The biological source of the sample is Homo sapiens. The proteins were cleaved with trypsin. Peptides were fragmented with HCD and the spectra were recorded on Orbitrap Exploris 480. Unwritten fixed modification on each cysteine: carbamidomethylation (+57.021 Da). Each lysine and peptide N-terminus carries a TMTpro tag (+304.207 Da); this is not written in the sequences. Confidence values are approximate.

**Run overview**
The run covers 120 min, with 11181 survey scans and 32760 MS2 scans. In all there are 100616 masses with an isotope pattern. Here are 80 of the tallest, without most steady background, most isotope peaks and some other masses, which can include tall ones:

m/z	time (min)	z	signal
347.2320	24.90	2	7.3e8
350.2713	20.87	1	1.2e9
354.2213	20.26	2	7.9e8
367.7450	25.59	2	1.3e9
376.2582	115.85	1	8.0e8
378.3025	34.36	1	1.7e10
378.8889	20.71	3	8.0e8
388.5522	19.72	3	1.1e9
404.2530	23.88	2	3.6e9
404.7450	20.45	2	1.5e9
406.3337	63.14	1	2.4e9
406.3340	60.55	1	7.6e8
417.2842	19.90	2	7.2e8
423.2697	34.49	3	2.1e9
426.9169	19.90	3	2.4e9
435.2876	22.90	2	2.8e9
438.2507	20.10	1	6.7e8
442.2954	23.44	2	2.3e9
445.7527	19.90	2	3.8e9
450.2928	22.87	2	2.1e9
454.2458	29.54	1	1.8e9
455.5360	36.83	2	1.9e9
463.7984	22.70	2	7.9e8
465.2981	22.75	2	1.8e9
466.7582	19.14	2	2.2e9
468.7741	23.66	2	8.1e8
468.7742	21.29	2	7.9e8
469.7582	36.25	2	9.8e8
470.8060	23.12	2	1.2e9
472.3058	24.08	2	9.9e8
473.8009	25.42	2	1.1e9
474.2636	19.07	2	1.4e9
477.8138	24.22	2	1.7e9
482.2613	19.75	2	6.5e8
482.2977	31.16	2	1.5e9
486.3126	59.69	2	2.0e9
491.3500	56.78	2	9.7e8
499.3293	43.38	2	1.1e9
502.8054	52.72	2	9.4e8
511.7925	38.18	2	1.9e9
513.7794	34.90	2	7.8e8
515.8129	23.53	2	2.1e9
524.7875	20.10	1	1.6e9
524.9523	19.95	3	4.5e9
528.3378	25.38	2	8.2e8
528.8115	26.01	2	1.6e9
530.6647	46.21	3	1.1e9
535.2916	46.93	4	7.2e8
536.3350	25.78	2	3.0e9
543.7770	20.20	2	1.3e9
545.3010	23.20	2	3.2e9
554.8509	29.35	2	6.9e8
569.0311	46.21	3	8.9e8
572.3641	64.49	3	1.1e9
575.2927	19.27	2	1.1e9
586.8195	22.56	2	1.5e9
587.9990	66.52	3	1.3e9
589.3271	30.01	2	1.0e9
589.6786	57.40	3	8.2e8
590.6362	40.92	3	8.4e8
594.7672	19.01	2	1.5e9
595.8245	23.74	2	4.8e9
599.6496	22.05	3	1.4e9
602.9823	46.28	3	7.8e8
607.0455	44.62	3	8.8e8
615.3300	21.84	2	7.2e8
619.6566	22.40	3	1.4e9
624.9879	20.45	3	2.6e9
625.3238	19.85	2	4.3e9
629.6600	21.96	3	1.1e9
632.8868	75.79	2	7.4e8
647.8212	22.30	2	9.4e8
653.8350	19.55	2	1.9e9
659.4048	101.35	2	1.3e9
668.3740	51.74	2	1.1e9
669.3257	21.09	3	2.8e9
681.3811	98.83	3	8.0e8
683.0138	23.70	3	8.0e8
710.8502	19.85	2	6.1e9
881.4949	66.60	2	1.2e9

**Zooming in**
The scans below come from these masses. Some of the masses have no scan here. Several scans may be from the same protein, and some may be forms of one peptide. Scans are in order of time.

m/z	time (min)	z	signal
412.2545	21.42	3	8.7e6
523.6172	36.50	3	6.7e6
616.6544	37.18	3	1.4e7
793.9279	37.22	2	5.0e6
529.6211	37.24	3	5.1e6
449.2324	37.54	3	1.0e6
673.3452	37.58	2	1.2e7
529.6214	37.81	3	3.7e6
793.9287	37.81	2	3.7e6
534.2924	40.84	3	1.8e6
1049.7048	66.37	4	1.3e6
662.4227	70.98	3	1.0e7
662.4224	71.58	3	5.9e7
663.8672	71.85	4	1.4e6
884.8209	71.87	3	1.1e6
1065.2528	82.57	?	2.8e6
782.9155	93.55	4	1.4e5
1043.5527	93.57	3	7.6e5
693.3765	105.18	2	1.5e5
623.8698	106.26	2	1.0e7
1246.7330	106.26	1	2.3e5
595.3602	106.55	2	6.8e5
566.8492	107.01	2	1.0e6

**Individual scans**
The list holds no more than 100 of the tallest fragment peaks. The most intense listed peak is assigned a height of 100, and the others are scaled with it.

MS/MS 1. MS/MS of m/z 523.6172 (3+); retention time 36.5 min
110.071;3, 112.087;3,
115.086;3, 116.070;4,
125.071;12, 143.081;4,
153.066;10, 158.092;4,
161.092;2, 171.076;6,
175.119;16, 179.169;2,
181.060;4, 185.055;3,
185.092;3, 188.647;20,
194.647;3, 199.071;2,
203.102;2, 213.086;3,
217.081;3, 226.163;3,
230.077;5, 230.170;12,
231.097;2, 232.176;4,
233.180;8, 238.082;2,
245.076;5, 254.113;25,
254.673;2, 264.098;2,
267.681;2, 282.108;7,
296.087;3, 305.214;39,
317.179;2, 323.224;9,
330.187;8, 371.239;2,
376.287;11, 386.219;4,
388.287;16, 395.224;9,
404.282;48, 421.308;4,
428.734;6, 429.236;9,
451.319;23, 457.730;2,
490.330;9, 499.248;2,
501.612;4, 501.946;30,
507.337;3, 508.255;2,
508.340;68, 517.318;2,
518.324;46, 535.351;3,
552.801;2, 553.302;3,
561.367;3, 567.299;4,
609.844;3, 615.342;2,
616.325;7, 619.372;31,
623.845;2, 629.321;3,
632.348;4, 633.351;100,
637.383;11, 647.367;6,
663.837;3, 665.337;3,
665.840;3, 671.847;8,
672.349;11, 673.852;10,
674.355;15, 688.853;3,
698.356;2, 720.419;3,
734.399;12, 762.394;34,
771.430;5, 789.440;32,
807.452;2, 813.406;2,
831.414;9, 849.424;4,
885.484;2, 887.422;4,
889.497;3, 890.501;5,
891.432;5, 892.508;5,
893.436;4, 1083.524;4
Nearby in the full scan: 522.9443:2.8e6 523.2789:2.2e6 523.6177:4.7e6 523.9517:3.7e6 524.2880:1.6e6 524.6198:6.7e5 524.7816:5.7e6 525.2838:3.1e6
Candidate sequences: {"VNDEST[-18.0106]EGK": "tentative", "VNDES[-18.0106]TEGK": "doubtful"}
The site of the modification is ambiguous.
Source protein: Apolipoprotein B-100 (APOB, P04114)
Annotated peaks under the best match: 143.081 (internal-ST[-18.0106]-28); 153.066 (internal-ST[-18.0106]-18); 171.076 (internal-ST[-18.0106]); 185.092 (internal-T[-18.0106]E-28); 199.071 (internal-ES-18); 213.086 (internal-T[-18.0106]E); 217.081 (internal-ES); 226.163 (y1^2+); 230.077 (internal-ND); 245.076 (internal-DE); 254.673 (y2^2+); 305.214 (intact tag); 376.287 (a1); 395.224 (y5-18^2+); 404.282 (b1); 451.319 (y1); 490.330 (a2); 508.340 (y2); 518.324 (b2); 615.342 (b3-18); 616.325 (b3-17); 619.372 (y3-18); 633.351 (b3); 637.383 (y3); 720.419 (y4); 734.399 (a4); 762.394 (b4); 789.440 (y5-18); 807.452 (y5); 831.414 (b5-18); 849.424 (b5)

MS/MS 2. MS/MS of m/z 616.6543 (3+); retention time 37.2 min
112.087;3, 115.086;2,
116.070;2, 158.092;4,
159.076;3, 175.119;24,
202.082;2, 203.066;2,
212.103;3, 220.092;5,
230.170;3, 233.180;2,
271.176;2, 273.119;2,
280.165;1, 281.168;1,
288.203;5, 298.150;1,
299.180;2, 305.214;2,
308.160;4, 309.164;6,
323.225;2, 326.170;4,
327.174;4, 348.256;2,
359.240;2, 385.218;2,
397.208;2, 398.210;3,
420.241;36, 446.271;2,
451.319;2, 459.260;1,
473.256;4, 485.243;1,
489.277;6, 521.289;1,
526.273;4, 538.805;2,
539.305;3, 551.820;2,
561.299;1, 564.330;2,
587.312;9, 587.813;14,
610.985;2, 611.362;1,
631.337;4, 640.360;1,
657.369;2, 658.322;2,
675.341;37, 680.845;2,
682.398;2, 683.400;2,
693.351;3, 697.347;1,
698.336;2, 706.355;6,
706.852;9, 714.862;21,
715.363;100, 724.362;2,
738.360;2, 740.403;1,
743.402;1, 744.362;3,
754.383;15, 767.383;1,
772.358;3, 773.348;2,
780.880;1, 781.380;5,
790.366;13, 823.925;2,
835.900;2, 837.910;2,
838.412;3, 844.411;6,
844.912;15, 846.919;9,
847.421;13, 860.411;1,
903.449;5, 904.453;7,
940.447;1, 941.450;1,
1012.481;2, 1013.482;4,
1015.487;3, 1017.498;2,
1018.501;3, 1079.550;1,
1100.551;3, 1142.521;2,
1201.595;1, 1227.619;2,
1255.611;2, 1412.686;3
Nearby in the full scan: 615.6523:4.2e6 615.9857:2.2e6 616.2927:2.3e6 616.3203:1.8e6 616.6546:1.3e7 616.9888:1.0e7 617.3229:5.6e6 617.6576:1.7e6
Candidate sequences: {"DPNTGRLN[+0.9840]GESNLR": "confident"}
Source protein: Apolipoprotein B-100 (APOB, P04114)
Annotated peaks: 112.087 (Imm-R-17); 158.092 (y1-17); 159.076 (internal-TG); 175.119 (y1); 202.082 (internal-SN); 212.103 (internal-PN); 271.176 (y2-17); 273.119 (internal-NTG); 288.203 (y2); 305.214 (intact tag); 385.218 (y3-17); 420.241 (b1); 473.256 (b6^2+); 489.277 (y4); 521.289 (b7-17^2+); 526.273 (internal-PNTGR); 587.312 (b8^2+); 610.985 (precursor-17^3+); 631.337 (b3); 675.341 (y6); 706.355 (y13-17^2+); 706.852 (y13-17^2+ iso1); 714.862 (y13^2+); 715.363 (b4-17); 772.358 (y7-18); 773.348 (y7-17); 780.880 (b12^2+); 790.366 (y7); 903.449 (y8)

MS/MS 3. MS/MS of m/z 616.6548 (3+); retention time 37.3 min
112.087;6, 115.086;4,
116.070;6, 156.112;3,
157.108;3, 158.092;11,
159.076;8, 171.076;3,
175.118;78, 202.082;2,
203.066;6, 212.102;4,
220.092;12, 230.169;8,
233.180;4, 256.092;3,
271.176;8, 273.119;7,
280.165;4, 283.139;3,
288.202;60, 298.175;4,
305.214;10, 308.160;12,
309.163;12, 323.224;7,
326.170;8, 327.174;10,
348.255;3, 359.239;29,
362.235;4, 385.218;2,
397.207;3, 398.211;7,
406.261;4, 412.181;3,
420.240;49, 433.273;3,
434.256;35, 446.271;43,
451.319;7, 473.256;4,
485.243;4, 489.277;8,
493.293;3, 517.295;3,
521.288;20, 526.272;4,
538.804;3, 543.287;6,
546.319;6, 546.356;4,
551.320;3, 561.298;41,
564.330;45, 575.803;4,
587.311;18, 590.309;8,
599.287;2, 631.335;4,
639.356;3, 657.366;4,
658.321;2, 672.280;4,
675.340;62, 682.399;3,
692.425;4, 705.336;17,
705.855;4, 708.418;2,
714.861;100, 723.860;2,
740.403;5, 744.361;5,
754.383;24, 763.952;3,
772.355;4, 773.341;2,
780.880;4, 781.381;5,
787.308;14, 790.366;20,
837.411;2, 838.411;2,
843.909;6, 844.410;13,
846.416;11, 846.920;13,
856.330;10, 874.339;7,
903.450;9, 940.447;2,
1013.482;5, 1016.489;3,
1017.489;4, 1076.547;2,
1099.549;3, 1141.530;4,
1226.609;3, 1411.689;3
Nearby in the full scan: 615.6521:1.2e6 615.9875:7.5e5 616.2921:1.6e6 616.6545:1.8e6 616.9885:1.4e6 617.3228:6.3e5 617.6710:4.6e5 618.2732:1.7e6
Same precursor as scan 2 and at about the same time. The peaks in common include scan 2's b12^2+, y1, y2, y4, y6, y7, y8 and y13^2+.
Candidate sequences: {"DPNTGRLN[+0.9840]GESNLR": "confident"}
Source protein: Apolipoprotein B-100 (APOB, P04114)
Annotated peaks: 112.087 (Imm-R-17); 157.108 (y1-18); 158.092 (y1-17); 159.076 (internal-TG); 175.118 (y1); 202.082 (internal-SN); 212.102 (internal-PN); 271.176 (y2-17); 273.119 (internal-NTG); 288.202 (y2); 305.214 (intact tag); 385.218 (y3-17); 420.240 (b1); 473.256 (b6^2+); 489.277 (y4); 517.295 (b2); 521.288 (b7-17^2+); 526.272 (internal-PNTGR); 587.311 (b8^2+); 631.335 (b3); 639.356 (internal-PNTGRL); 675.340 (y6); 705.855 (y13-18^2+); 714.861 (y13^2+); 723.860 (b11^2+); 772.355 (y7-18); 773.341 (y7-17); 780.880 (b12^2+); 781.381 (b12^2+ iso1); 790.366 (y7); 903.450 (y8); 1099.549 (y10-17); 1411.689 (y13-17)

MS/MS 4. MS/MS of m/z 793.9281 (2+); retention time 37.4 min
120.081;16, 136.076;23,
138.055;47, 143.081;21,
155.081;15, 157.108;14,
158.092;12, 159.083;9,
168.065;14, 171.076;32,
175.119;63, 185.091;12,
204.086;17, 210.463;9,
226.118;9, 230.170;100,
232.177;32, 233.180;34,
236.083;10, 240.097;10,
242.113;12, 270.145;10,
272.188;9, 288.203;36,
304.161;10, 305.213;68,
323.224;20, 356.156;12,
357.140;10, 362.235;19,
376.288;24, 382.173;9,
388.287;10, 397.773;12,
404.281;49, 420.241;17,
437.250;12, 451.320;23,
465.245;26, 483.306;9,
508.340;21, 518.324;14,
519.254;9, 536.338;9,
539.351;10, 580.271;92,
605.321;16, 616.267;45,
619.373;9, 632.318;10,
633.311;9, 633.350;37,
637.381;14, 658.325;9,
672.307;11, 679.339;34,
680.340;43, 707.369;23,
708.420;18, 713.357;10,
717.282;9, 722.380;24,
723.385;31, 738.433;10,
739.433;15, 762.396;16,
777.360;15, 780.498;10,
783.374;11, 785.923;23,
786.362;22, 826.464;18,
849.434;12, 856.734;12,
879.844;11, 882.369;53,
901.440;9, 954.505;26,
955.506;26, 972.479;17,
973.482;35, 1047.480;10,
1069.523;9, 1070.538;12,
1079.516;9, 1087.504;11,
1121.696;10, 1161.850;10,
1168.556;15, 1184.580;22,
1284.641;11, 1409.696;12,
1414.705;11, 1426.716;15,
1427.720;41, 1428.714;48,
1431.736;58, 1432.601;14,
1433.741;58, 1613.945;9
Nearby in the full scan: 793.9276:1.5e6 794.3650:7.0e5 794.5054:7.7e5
Candidate sequences: {"VNDESTEGK": "fairly confident"}
Source protein: Apolipoprotein B-100 (APOB, P04114)
Annotated peaks: 305.213 (intact tag); 376.288 (a1); 404.281 (b1); 451.320 (y1); 508.340 (y2); 518.324 (b2); 619.373 (y3-18); 633.350 (b3); 637.381 (y3); 738.433 (y4); 762.396 (b4); 849.434 (b5); 954.505 (y6); 955.506 (y6 iso1); 1069.523 (y7); 1079.516 (b7)

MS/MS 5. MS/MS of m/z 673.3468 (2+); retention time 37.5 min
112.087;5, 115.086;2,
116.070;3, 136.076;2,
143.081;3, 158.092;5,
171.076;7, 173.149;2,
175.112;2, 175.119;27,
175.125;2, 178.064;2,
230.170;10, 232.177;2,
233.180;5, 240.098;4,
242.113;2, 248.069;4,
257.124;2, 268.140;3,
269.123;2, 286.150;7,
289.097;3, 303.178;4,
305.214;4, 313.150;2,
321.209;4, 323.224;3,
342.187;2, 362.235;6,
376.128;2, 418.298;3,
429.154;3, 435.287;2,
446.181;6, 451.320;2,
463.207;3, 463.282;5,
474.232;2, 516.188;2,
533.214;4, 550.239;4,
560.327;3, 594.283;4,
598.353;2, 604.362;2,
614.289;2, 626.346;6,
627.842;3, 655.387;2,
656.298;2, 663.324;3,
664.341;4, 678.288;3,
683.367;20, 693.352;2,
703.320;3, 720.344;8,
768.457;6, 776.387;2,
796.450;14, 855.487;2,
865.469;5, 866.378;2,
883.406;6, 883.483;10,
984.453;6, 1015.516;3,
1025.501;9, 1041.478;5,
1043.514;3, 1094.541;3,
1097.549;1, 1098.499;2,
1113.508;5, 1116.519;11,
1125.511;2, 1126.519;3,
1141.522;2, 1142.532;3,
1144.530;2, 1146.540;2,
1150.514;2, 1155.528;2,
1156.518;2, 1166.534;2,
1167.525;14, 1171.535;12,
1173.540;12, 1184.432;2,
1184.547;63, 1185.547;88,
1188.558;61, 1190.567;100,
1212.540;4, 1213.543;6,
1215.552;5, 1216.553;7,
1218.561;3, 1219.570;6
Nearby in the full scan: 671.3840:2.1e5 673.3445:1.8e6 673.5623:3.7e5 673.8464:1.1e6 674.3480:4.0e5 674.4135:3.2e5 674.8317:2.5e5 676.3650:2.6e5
Candidate sequences: {"GTYGLSCQR": "confident"}
Source protein: Apolipoprotein B-100 (APOB, P04114)
Annotated peaks: 112.087 (Imm-R-17); 136.076 (Imm-Y); 158.092 (y1-17); 175.119 (y1); 286.150 (y2-17); 303.178 (y2); 305.214 (intact tag); 362.235 (b1); 376.128 (internal-SCQ); 435.287 (a2); 446.181 (y3-17); 463.207 (y3); 463.282 (b2); 533.214 (y4-17); 550.239 (y4); 598.353 (a3); 626.346 (b3); 663.324 (y5); 664.341 (precursor-18^2+); 683.367 (b4); 703.320 (y6-17); 720.344 (y6); 768.457 (a5); 796.450 (b5); 855.487 (a6); 865.469 (b6-18); 866.378 (y7-17); 883.406 (y7); 883.483 (b6); 984.453 (y8); 1015.516 (a7); 1025.501 (b7-18); 1043.514 (b7)

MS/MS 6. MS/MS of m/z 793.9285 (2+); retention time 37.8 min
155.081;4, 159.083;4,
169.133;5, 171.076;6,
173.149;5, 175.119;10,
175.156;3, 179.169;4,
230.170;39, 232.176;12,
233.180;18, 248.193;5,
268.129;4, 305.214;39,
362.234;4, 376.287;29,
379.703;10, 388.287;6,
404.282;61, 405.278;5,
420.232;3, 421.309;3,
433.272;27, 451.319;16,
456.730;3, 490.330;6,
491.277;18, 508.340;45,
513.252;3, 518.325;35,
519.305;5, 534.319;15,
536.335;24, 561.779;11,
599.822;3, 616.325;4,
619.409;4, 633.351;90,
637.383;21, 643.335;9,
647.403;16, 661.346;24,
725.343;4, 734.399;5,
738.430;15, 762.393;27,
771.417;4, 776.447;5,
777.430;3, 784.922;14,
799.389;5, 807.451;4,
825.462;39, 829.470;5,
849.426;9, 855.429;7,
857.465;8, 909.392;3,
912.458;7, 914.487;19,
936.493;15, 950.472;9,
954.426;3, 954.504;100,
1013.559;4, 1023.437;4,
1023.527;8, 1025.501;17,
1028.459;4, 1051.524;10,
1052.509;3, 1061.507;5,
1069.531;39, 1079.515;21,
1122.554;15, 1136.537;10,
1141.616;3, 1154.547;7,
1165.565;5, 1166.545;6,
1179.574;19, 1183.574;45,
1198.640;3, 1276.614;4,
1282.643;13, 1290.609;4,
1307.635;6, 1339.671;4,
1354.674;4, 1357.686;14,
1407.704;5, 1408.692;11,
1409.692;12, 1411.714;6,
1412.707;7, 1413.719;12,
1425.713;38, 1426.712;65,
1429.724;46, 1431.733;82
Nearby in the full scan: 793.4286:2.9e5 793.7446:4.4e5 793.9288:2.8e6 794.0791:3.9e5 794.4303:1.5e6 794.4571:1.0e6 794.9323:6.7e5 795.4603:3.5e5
The same precursor as scan 4 and at about the same time. Recurring here: that scan's b5, b7, y1, y2, y3, y4, y6 and y7.
Candidate sequences: {"VNDESTEGK": "confident"}
Source protein: Apolipoprotein B-100 (APOB, P04114)
Annotated peaks: 305.214 (intact tag); 376.287 (a1); 404.282 (b1); 451.319 (y1); 490.330 (a2); 508.340 (y2); 518.325 (b2); 616.325 (b3-17); 633.351 (b3); 637.383 (y3); 734.399 (a4); 738.430 (y4); 762.393 (b4); 784.922 (precursor-18^2+); 807.451 (y5-18); 825.462 (y5); 849.426 (b5); 936.493 (y6-18); 950.472 (b6); 954.504 (y6); 1051.524 (y7-18); 1052.509 (y7-17); 1061.507 (b7-18); 1069.531 (y7); 1079.515 (b7); 1136.537 (b8); 1165.565 (y8-18); 1166.545 (y8-17); 1183.574 (y8)

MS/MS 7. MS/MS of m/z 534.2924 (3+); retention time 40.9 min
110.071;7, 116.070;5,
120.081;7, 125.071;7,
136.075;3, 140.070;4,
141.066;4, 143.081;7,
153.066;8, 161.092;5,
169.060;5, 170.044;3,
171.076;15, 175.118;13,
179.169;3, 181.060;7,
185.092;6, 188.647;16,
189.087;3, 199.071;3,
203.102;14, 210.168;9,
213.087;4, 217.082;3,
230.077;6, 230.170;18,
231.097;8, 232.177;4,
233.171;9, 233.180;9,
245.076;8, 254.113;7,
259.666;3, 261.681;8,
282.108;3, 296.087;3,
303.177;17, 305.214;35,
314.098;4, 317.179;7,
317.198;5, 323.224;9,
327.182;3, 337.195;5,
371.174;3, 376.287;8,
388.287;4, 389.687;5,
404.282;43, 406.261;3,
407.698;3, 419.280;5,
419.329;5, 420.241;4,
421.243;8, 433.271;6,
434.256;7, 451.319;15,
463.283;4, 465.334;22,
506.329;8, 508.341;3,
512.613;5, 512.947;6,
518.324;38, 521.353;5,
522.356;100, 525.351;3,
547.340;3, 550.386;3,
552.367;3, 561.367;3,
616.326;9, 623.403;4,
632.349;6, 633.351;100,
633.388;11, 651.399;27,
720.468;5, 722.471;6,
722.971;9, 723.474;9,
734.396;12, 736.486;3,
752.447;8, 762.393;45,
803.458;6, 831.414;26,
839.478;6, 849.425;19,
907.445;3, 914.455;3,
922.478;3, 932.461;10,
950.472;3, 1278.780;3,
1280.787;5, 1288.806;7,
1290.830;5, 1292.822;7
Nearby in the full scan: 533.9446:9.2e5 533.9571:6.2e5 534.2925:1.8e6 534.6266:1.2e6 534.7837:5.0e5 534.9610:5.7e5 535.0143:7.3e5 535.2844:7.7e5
Candidate sequences: unidentified

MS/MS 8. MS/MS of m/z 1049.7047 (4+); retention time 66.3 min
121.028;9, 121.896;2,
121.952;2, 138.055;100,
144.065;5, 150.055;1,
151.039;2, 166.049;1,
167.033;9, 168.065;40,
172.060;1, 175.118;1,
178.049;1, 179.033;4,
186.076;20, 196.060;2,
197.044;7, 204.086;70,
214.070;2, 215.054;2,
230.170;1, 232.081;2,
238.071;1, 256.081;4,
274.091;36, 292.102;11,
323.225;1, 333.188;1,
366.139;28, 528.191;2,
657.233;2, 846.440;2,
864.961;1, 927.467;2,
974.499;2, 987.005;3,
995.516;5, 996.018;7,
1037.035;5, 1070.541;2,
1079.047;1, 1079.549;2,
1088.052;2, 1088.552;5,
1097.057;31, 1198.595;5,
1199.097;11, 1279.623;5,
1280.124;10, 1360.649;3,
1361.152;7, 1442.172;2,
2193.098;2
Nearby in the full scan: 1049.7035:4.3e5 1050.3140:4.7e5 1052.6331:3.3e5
Candidate sequences: {"FN[+2204.7724]SSYLQGTNQITGR at M+1": "fairly confident"}
Source protein: Apolipoprotein B-100 (APOB, P04114)
Annotated peaks: 138.055 (HexNAc fragment); 144.065 (HexNAc fragment); 168.065 (HexNAc-2H2O); 175.118 (y1); 186.076 (HexNAc-H2O); 204.086 (HexNAc); 274.091 (NeuAc-H2O); 292.102 (NeuAc); 333.188 (y3); 366.139 (HexHexNAc); 528.191 (Hex2HexNAc); 657.233 (HexHexNAcNeuAc); 846.440 (y8); 974.499 (y9); 995.516 (Y0^2+); 996.018 (Y0^2+ iso1); 1070.541 (y10-17); 1097.057 (Y1^2+); 1198.595 (Y2^2+); 1199.097 (Y2^2+ iso1); 1279.623 (Y3^2+); 1280.124 (Y3^2+ iso1); 1360.649 (Y4^2+); 1361.152 (Y4^2+ iso1); 2193.098 (Y1)

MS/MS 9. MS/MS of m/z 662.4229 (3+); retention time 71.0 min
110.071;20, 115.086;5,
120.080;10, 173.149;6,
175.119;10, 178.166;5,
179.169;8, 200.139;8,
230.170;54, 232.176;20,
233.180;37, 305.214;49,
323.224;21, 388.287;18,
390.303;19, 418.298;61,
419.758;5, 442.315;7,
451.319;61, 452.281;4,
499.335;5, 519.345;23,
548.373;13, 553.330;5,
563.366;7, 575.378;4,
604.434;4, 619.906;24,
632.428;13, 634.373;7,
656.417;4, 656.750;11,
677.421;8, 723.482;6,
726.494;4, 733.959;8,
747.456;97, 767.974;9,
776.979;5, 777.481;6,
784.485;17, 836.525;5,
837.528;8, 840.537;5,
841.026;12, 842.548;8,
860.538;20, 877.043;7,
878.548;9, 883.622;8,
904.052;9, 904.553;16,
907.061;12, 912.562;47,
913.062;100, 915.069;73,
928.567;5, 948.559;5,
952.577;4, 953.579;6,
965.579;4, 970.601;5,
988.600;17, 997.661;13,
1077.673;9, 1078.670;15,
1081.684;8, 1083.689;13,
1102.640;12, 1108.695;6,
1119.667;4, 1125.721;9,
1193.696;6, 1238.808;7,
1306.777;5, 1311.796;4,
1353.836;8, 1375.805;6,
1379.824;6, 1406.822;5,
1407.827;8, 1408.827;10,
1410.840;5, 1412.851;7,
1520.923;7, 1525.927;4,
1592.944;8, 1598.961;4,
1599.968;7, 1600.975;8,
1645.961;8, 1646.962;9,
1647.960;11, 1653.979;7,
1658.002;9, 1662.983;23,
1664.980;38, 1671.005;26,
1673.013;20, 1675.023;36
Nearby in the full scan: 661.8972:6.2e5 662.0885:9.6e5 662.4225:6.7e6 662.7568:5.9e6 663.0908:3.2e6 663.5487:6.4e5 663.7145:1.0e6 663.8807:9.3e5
Candidate sequences: {"LTLDIQNKK": "confident"}
Source protein: Apolipoprotein B-100 (APOB, P04114)
Annotated peaks: 305.214 (intact tag); 390.303 (a1); 418.298 (b1); 442.315 (y2^2+); 451.319 (y1); 499.335 (y3^2+); 519.345 (b2); 563.366 (y4^2+); 604.434 (a3); 619.906 (y5^2+); 632.428 (b3); 656.417 (precursor-18^3+); 656.750 (precursor-17^3+); 677.421 (y6^2+); 733.959 (y7^2+); 747.456 (b4); 767.974 (b8^2+); 784.485 (y8^2+); 860.538 (b5); 883.622 (y2); 988.600 (b6); 997.661 (y3); 1102.640 (b7); 1108.695 (y4-17); 1125.721 (y4); 1238.808 (y5); 1353.836 (y6)

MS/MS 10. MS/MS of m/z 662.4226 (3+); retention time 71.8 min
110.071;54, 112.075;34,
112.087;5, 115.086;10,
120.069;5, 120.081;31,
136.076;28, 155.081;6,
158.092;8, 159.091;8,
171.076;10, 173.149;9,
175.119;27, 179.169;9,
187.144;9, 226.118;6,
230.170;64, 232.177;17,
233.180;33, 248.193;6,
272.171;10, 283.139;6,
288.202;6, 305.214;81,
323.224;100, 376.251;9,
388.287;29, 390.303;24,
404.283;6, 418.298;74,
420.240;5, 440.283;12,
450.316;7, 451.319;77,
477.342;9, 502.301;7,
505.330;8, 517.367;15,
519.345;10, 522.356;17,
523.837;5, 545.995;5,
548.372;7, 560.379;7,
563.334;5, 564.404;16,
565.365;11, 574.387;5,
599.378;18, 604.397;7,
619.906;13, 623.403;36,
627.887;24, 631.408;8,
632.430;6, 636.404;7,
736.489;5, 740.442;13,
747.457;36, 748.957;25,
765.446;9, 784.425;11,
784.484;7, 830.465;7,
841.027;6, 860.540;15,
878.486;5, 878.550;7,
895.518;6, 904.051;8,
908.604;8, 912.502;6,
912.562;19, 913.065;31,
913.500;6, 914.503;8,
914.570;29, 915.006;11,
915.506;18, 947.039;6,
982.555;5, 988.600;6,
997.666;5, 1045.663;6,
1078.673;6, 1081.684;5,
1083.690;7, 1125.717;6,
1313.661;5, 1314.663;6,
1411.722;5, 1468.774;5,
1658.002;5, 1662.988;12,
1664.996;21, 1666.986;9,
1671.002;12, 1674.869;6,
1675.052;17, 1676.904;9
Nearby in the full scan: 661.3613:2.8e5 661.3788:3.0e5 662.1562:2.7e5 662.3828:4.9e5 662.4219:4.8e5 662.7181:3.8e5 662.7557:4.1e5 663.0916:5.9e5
Same precursor as scan 9. The peaks in common include that scan's b4, b5, b6, y1, y3, y4, y5^2+ and y8^2+.
Candidate sequences: {"LTLDIQNKK": "confident"}
Source protein: Apolipoprotein B-100 (APOB, P04114)
Annotated peaks: 305.214 (intact tag); 390.303 (a1); 418.298 (b1); 451.319 (y1); 519.345 (b2); 619.906 (y5^2+); 632.430 (b3); 747.457 (b4); 784.484 (y8^2+); 860.540 (b5); 988.600 (b6); 997.666 (y3); 1125.717 (y4)

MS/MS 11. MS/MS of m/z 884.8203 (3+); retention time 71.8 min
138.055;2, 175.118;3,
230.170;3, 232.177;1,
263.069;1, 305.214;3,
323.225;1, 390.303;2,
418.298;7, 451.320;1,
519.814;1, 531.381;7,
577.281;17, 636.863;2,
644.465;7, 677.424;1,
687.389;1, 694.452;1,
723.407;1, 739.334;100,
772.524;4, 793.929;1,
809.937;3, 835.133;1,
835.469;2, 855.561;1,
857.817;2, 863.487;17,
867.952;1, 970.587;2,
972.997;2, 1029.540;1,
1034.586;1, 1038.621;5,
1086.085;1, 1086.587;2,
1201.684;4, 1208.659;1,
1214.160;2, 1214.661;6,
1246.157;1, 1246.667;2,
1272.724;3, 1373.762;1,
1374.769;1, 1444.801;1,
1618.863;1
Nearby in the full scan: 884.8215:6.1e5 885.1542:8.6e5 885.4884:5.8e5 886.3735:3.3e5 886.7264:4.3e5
Candidate sequences: {"LLLQM[+15.9949]DSSATAYGSTVSKR": "confident"}
Source protein: Apolipoprotein B-100 (APOB, P04114)
Annotated peaks: 175.118 (y1); 305.214 (intact tag); 390.303 (a1); 418.298 (b1); 519.814 (y7^2+); 531.381 (b2); 636.863 (y9^2+); 644.465 (b3); 677.424 (y3-17); 687.389 (y10^2+); 694.452 (y3); 772.524 (b4); 809.937 (y13^2+); 855.561 (b5-64); 863.487 (precursor-64^3+); 970.587 (b6-64); 1034.586 (b6); 1038.621 (y7); 1201.684 (y8); 1208.659 (b8); 1272.724 (y9); 1373.762 (y10); 1374.769 (y10 iso1); 1444.801 (y11); 1618.863 (y13)

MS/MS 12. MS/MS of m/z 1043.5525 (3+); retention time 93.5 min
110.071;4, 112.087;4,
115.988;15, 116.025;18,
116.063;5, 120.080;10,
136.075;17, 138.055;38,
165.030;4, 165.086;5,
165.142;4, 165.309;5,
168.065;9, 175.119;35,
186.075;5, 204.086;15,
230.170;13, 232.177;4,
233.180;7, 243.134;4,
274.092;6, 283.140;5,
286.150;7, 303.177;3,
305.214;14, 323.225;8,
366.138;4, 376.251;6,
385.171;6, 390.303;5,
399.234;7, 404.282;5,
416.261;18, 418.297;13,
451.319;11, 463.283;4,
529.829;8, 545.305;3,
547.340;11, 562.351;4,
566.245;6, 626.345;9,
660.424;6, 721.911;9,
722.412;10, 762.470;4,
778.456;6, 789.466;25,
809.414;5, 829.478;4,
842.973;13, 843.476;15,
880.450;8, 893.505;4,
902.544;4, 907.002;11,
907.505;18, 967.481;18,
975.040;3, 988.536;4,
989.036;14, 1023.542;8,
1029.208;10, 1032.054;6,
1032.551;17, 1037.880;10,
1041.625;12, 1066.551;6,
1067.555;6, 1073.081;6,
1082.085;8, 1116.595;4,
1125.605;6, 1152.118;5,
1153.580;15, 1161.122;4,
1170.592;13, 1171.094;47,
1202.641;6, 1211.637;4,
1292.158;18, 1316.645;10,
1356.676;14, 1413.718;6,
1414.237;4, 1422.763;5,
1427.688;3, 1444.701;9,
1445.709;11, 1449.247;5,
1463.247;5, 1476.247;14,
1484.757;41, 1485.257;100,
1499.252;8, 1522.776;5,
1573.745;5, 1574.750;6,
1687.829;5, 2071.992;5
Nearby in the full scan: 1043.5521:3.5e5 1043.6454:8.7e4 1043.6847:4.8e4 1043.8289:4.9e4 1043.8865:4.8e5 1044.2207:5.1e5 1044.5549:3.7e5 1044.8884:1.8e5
Candidate sequences: {"LELELRPTGEIEQYSVSATYELQR": "confident"}
Source protein: Apolipoprotein B-100 (APOB, P04114)
Annotated peaks: 112.087 (Imm-R-17); 136.075 (Imm-Y); 175.119 (y1); 286.150 (y2-17); 303.177 (y2); 305.214 (intact tag); 385.171 (internal-PTGE); 390.303 (a1); 399.234 (y3-17); 416.261 (y3); 418.297 (b1); 529.829 (b6^2+); 545.305 (y4); 547.340 (b2); 660.424 (b3); 721.911 (b10^2+); 722.412 (b10^2+ iso1); 778.456 (b11^2+); 789.466 (b4); 809.414 (y6); 842.973 (b12^2+); 843.476 (b12^2+ iso1); 880.450 (y7); 902.544 (b5); 907.002 (b13^2+); 907.505 (b13^2+ iso1); 967.481 (y8); 988.536 (b14^2+); 1023.542 (b15-17^2+); 1032.054 (b15^2+); 1037.880 (precursor-17^3+); 1041.625 (b6-17); 1066.551 (y9); 1067.555 (y9 iso1); 1116.595 (b17-17^2+); 1153.580 (y10); 1170.592 (y20^2+); 1316.645 (y11); 1427.688 (y12-17); 1444.701 (y12); 1445.709 (y12 iso1); 1573.745 (y13); 1574.750 (y13 iso1)

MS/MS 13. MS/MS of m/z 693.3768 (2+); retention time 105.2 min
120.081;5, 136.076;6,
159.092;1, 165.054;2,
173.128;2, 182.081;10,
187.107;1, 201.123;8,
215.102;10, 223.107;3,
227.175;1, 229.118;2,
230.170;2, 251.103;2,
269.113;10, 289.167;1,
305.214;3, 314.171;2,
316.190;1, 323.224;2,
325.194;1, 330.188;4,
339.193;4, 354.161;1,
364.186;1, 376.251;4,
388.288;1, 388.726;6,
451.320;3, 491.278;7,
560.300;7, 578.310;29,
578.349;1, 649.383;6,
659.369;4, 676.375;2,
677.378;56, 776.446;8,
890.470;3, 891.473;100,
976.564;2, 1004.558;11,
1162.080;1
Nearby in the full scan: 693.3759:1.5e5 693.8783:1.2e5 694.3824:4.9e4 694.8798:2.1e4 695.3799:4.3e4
Candidate sequences: {"ADSVVDLLSY": "confident"}
Source protein: Apolipoprotein B-100 (APOB, P04114)
Annotated peaks: 136.076 (Imm-Y); 173.128 (internal-LS-28); 182.081 (y1); 187.107 (internal-SV); 201.123 (internal-LS); 215.102 (internal-VD); 227.175 (internal-LL); 229.118 (internal-DL); 251.103 (y2-18); 269.113 (y2); 305.214 (intact tag); 314.171 (internal-VVD); 364.186 (y3-18); 376.251 (b1); 491.278 (b2); 560.300 (b3-18); 578.310 (b3); 649.383 (a4); 659.369 (b4-18); 677.378 (b4); 776.446 (b5); 891.473 (b6); 976.564 (a7); 1004.558 (b7)

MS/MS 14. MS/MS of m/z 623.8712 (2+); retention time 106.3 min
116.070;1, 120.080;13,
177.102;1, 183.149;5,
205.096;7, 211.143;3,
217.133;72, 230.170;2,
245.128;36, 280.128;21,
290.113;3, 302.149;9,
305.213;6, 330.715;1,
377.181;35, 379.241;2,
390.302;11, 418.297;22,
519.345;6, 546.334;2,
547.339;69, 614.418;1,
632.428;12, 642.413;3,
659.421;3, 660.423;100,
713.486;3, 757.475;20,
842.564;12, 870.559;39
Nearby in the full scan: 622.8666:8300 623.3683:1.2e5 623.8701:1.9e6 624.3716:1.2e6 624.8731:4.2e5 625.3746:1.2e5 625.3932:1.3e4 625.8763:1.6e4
Candidate sequences: {"IEIPLPFGG": "confident"}
Source protein: Apolipoprotein B-100 (APOB, P04114)
Annotated peaks: 120.080 (Imm-F); 177.102 (internal-FG-28); 183.149 (internal-IP-28); 205.096 (internal-FG); 211.143 (internal-IP); 217.133 (internal-PF-28); 245.128 (internal-PF); 280.128 (y3); 302.149 (internal-PFG); 305.213 (intact tag); 377.181 (y4); 390.302 (a1); 418.297 (b1); 519.345 (a2); 547.339 (b2); 632.428 (a3); 642.413 (b3-18); 660.423 (b3); 757.475 (b4); 842.564 (a5); 870.559 (b5)

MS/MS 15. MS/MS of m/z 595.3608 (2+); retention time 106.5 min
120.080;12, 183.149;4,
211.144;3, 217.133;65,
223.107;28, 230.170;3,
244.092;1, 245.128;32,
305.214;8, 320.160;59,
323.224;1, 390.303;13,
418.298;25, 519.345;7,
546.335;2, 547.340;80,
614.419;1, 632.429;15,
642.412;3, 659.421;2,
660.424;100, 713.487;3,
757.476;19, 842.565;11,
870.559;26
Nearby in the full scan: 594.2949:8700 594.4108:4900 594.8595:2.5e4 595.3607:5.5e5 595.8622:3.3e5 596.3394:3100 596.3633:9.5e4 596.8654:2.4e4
Compared with scan 14, the neutral mass is about 57.02 Da lighter. The peaks in common include scan 14's b1, b2, b3, b4 and b5. Shifted by that mass: that scan's y3 to 223.107 (y2 here), y4 to 320.160 (y3 here).
Candidate sequences: {"IEIPLPFG": "confident"}
Source protein: Apolipoprotein B-100 (APOB, P04114)
Annotated peaks: 120.080 (Imm-F); 183.149 (internal-IP-28); 211.144 (internal-IP); 217.133 (internal-PF-28); 223.107 (y2); 245.128 (internal-PF); 305.214 (intact tag); 320.160 (y3); 390.303 (a1); 418.298 (b1); 519.345 (a2); 547.340 (b2); 632.429 (a3); 642.412 (b3-18); 660.424 (b3); 757.476 (b4); 842.565 (a5); 870.559 (b5)

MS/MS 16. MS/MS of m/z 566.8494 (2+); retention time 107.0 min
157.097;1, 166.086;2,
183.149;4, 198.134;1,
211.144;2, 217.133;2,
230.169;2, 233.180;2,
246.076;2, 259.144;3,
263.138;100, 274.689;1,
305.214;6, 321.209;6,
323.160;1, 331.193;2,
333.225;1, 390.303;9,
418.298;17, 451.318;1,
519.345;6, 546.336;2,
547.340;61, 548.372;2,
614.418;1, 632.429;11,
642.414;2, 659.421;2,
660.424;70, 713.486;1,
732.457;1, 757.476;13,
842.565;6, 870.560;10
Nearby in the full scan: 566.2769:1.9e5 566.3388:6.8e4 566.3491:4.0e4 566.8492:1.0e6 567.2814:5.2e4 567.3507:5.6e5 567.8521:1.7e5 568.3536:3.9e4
Relative to scan 15, the neutral mass is about 57.02 Da lighter. The peaks in common include scan 15's b1, b2, b3, b4 and b5. Shifted by that mass: scan 15's y2 to 166.086 (y1 here), y3 to 263.138 (y2 here).
Candidate sequences: {"IEIPLPF": "confident"}
Source protein: Apolipoprotein B-100 (APOB, P04114)
Annotated peaks: 166.086 (y1); 183.149 (internal-IP-28); 211.144 (internal-IP); 263.138 (y2); 305.214 (intact tag); 390.303 (a1); 418.298 (b1); 519.345 (a2); 547.340 (b2); 632.429 (a3); 642.414 (b3-18); 660.424 (b3); 757.476 (b4); 842.565 (a5); 870.560 (b5)

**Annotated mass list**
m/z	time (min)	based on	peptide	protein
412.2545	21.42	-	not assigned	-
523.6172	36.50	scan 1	VNDEST[-18.0106]EGK (site uncertain)	APOB
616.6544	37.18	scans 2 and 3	DPNTGRLN[+0.9840]GESNLR	APOB
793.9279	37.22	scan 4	VNDESTEGK	APOB
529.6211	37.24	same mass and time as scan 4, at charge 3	VNDESTEGK	APOB
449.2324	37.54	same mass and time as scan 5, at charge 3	GTYGLSCQR	APOB
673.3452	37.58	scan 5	GTYGLSCQR	APOB
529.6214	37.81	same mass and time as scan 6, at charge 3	VNDESTEGK	APOB
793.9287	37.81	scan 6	VNDESTEGK	APOB
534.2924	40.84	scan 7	not assigned	-
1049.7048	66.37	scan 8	FN[+2204.7724]SSYLQGTNQITGR at M+1	APOB
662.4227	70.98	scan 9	LTLDIQNKK	APOB
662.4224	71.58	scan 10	LTLDIQNKK	APOB
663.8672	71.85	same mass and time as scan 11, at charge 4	LLLQM[+15.9949]DSSATAYGSTVSKR	APOB
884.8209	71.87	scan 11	LLLQM[+15.9949]DSSATAYGSTVSKR	APOB
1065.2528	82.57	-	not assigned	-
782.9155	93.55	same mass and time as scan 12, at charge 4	LELELRPTGEIEQYSVSATYELQR	APOB
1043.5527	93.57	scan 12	LELELRPTGEIEQYSVSATYELQR	APOB
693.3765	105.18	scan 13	ADSVVDLLSY	APOB
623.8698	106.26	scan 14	IEIPLPFGG	APOB
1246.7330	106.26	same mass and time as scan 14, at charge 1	IEIPLPFGG	APOB
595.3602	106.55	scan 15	IEIPLPFG	APOB
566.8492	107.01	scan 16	IEIPLPF	APOB

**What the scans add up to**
- Scans 1, 2, 3, 4, 5, 6, 8, 9, 10, 11, 12, 13, 14, 15 and 16: 11 peptides of Apolipoprotein B-100 (APOB, P04114). These scans cover residues 1001-1024, 1079-1087, 1092-1100, 1146-1164, 1296-1304, 1393-1402 and 1499-1536 of its 4563 residues.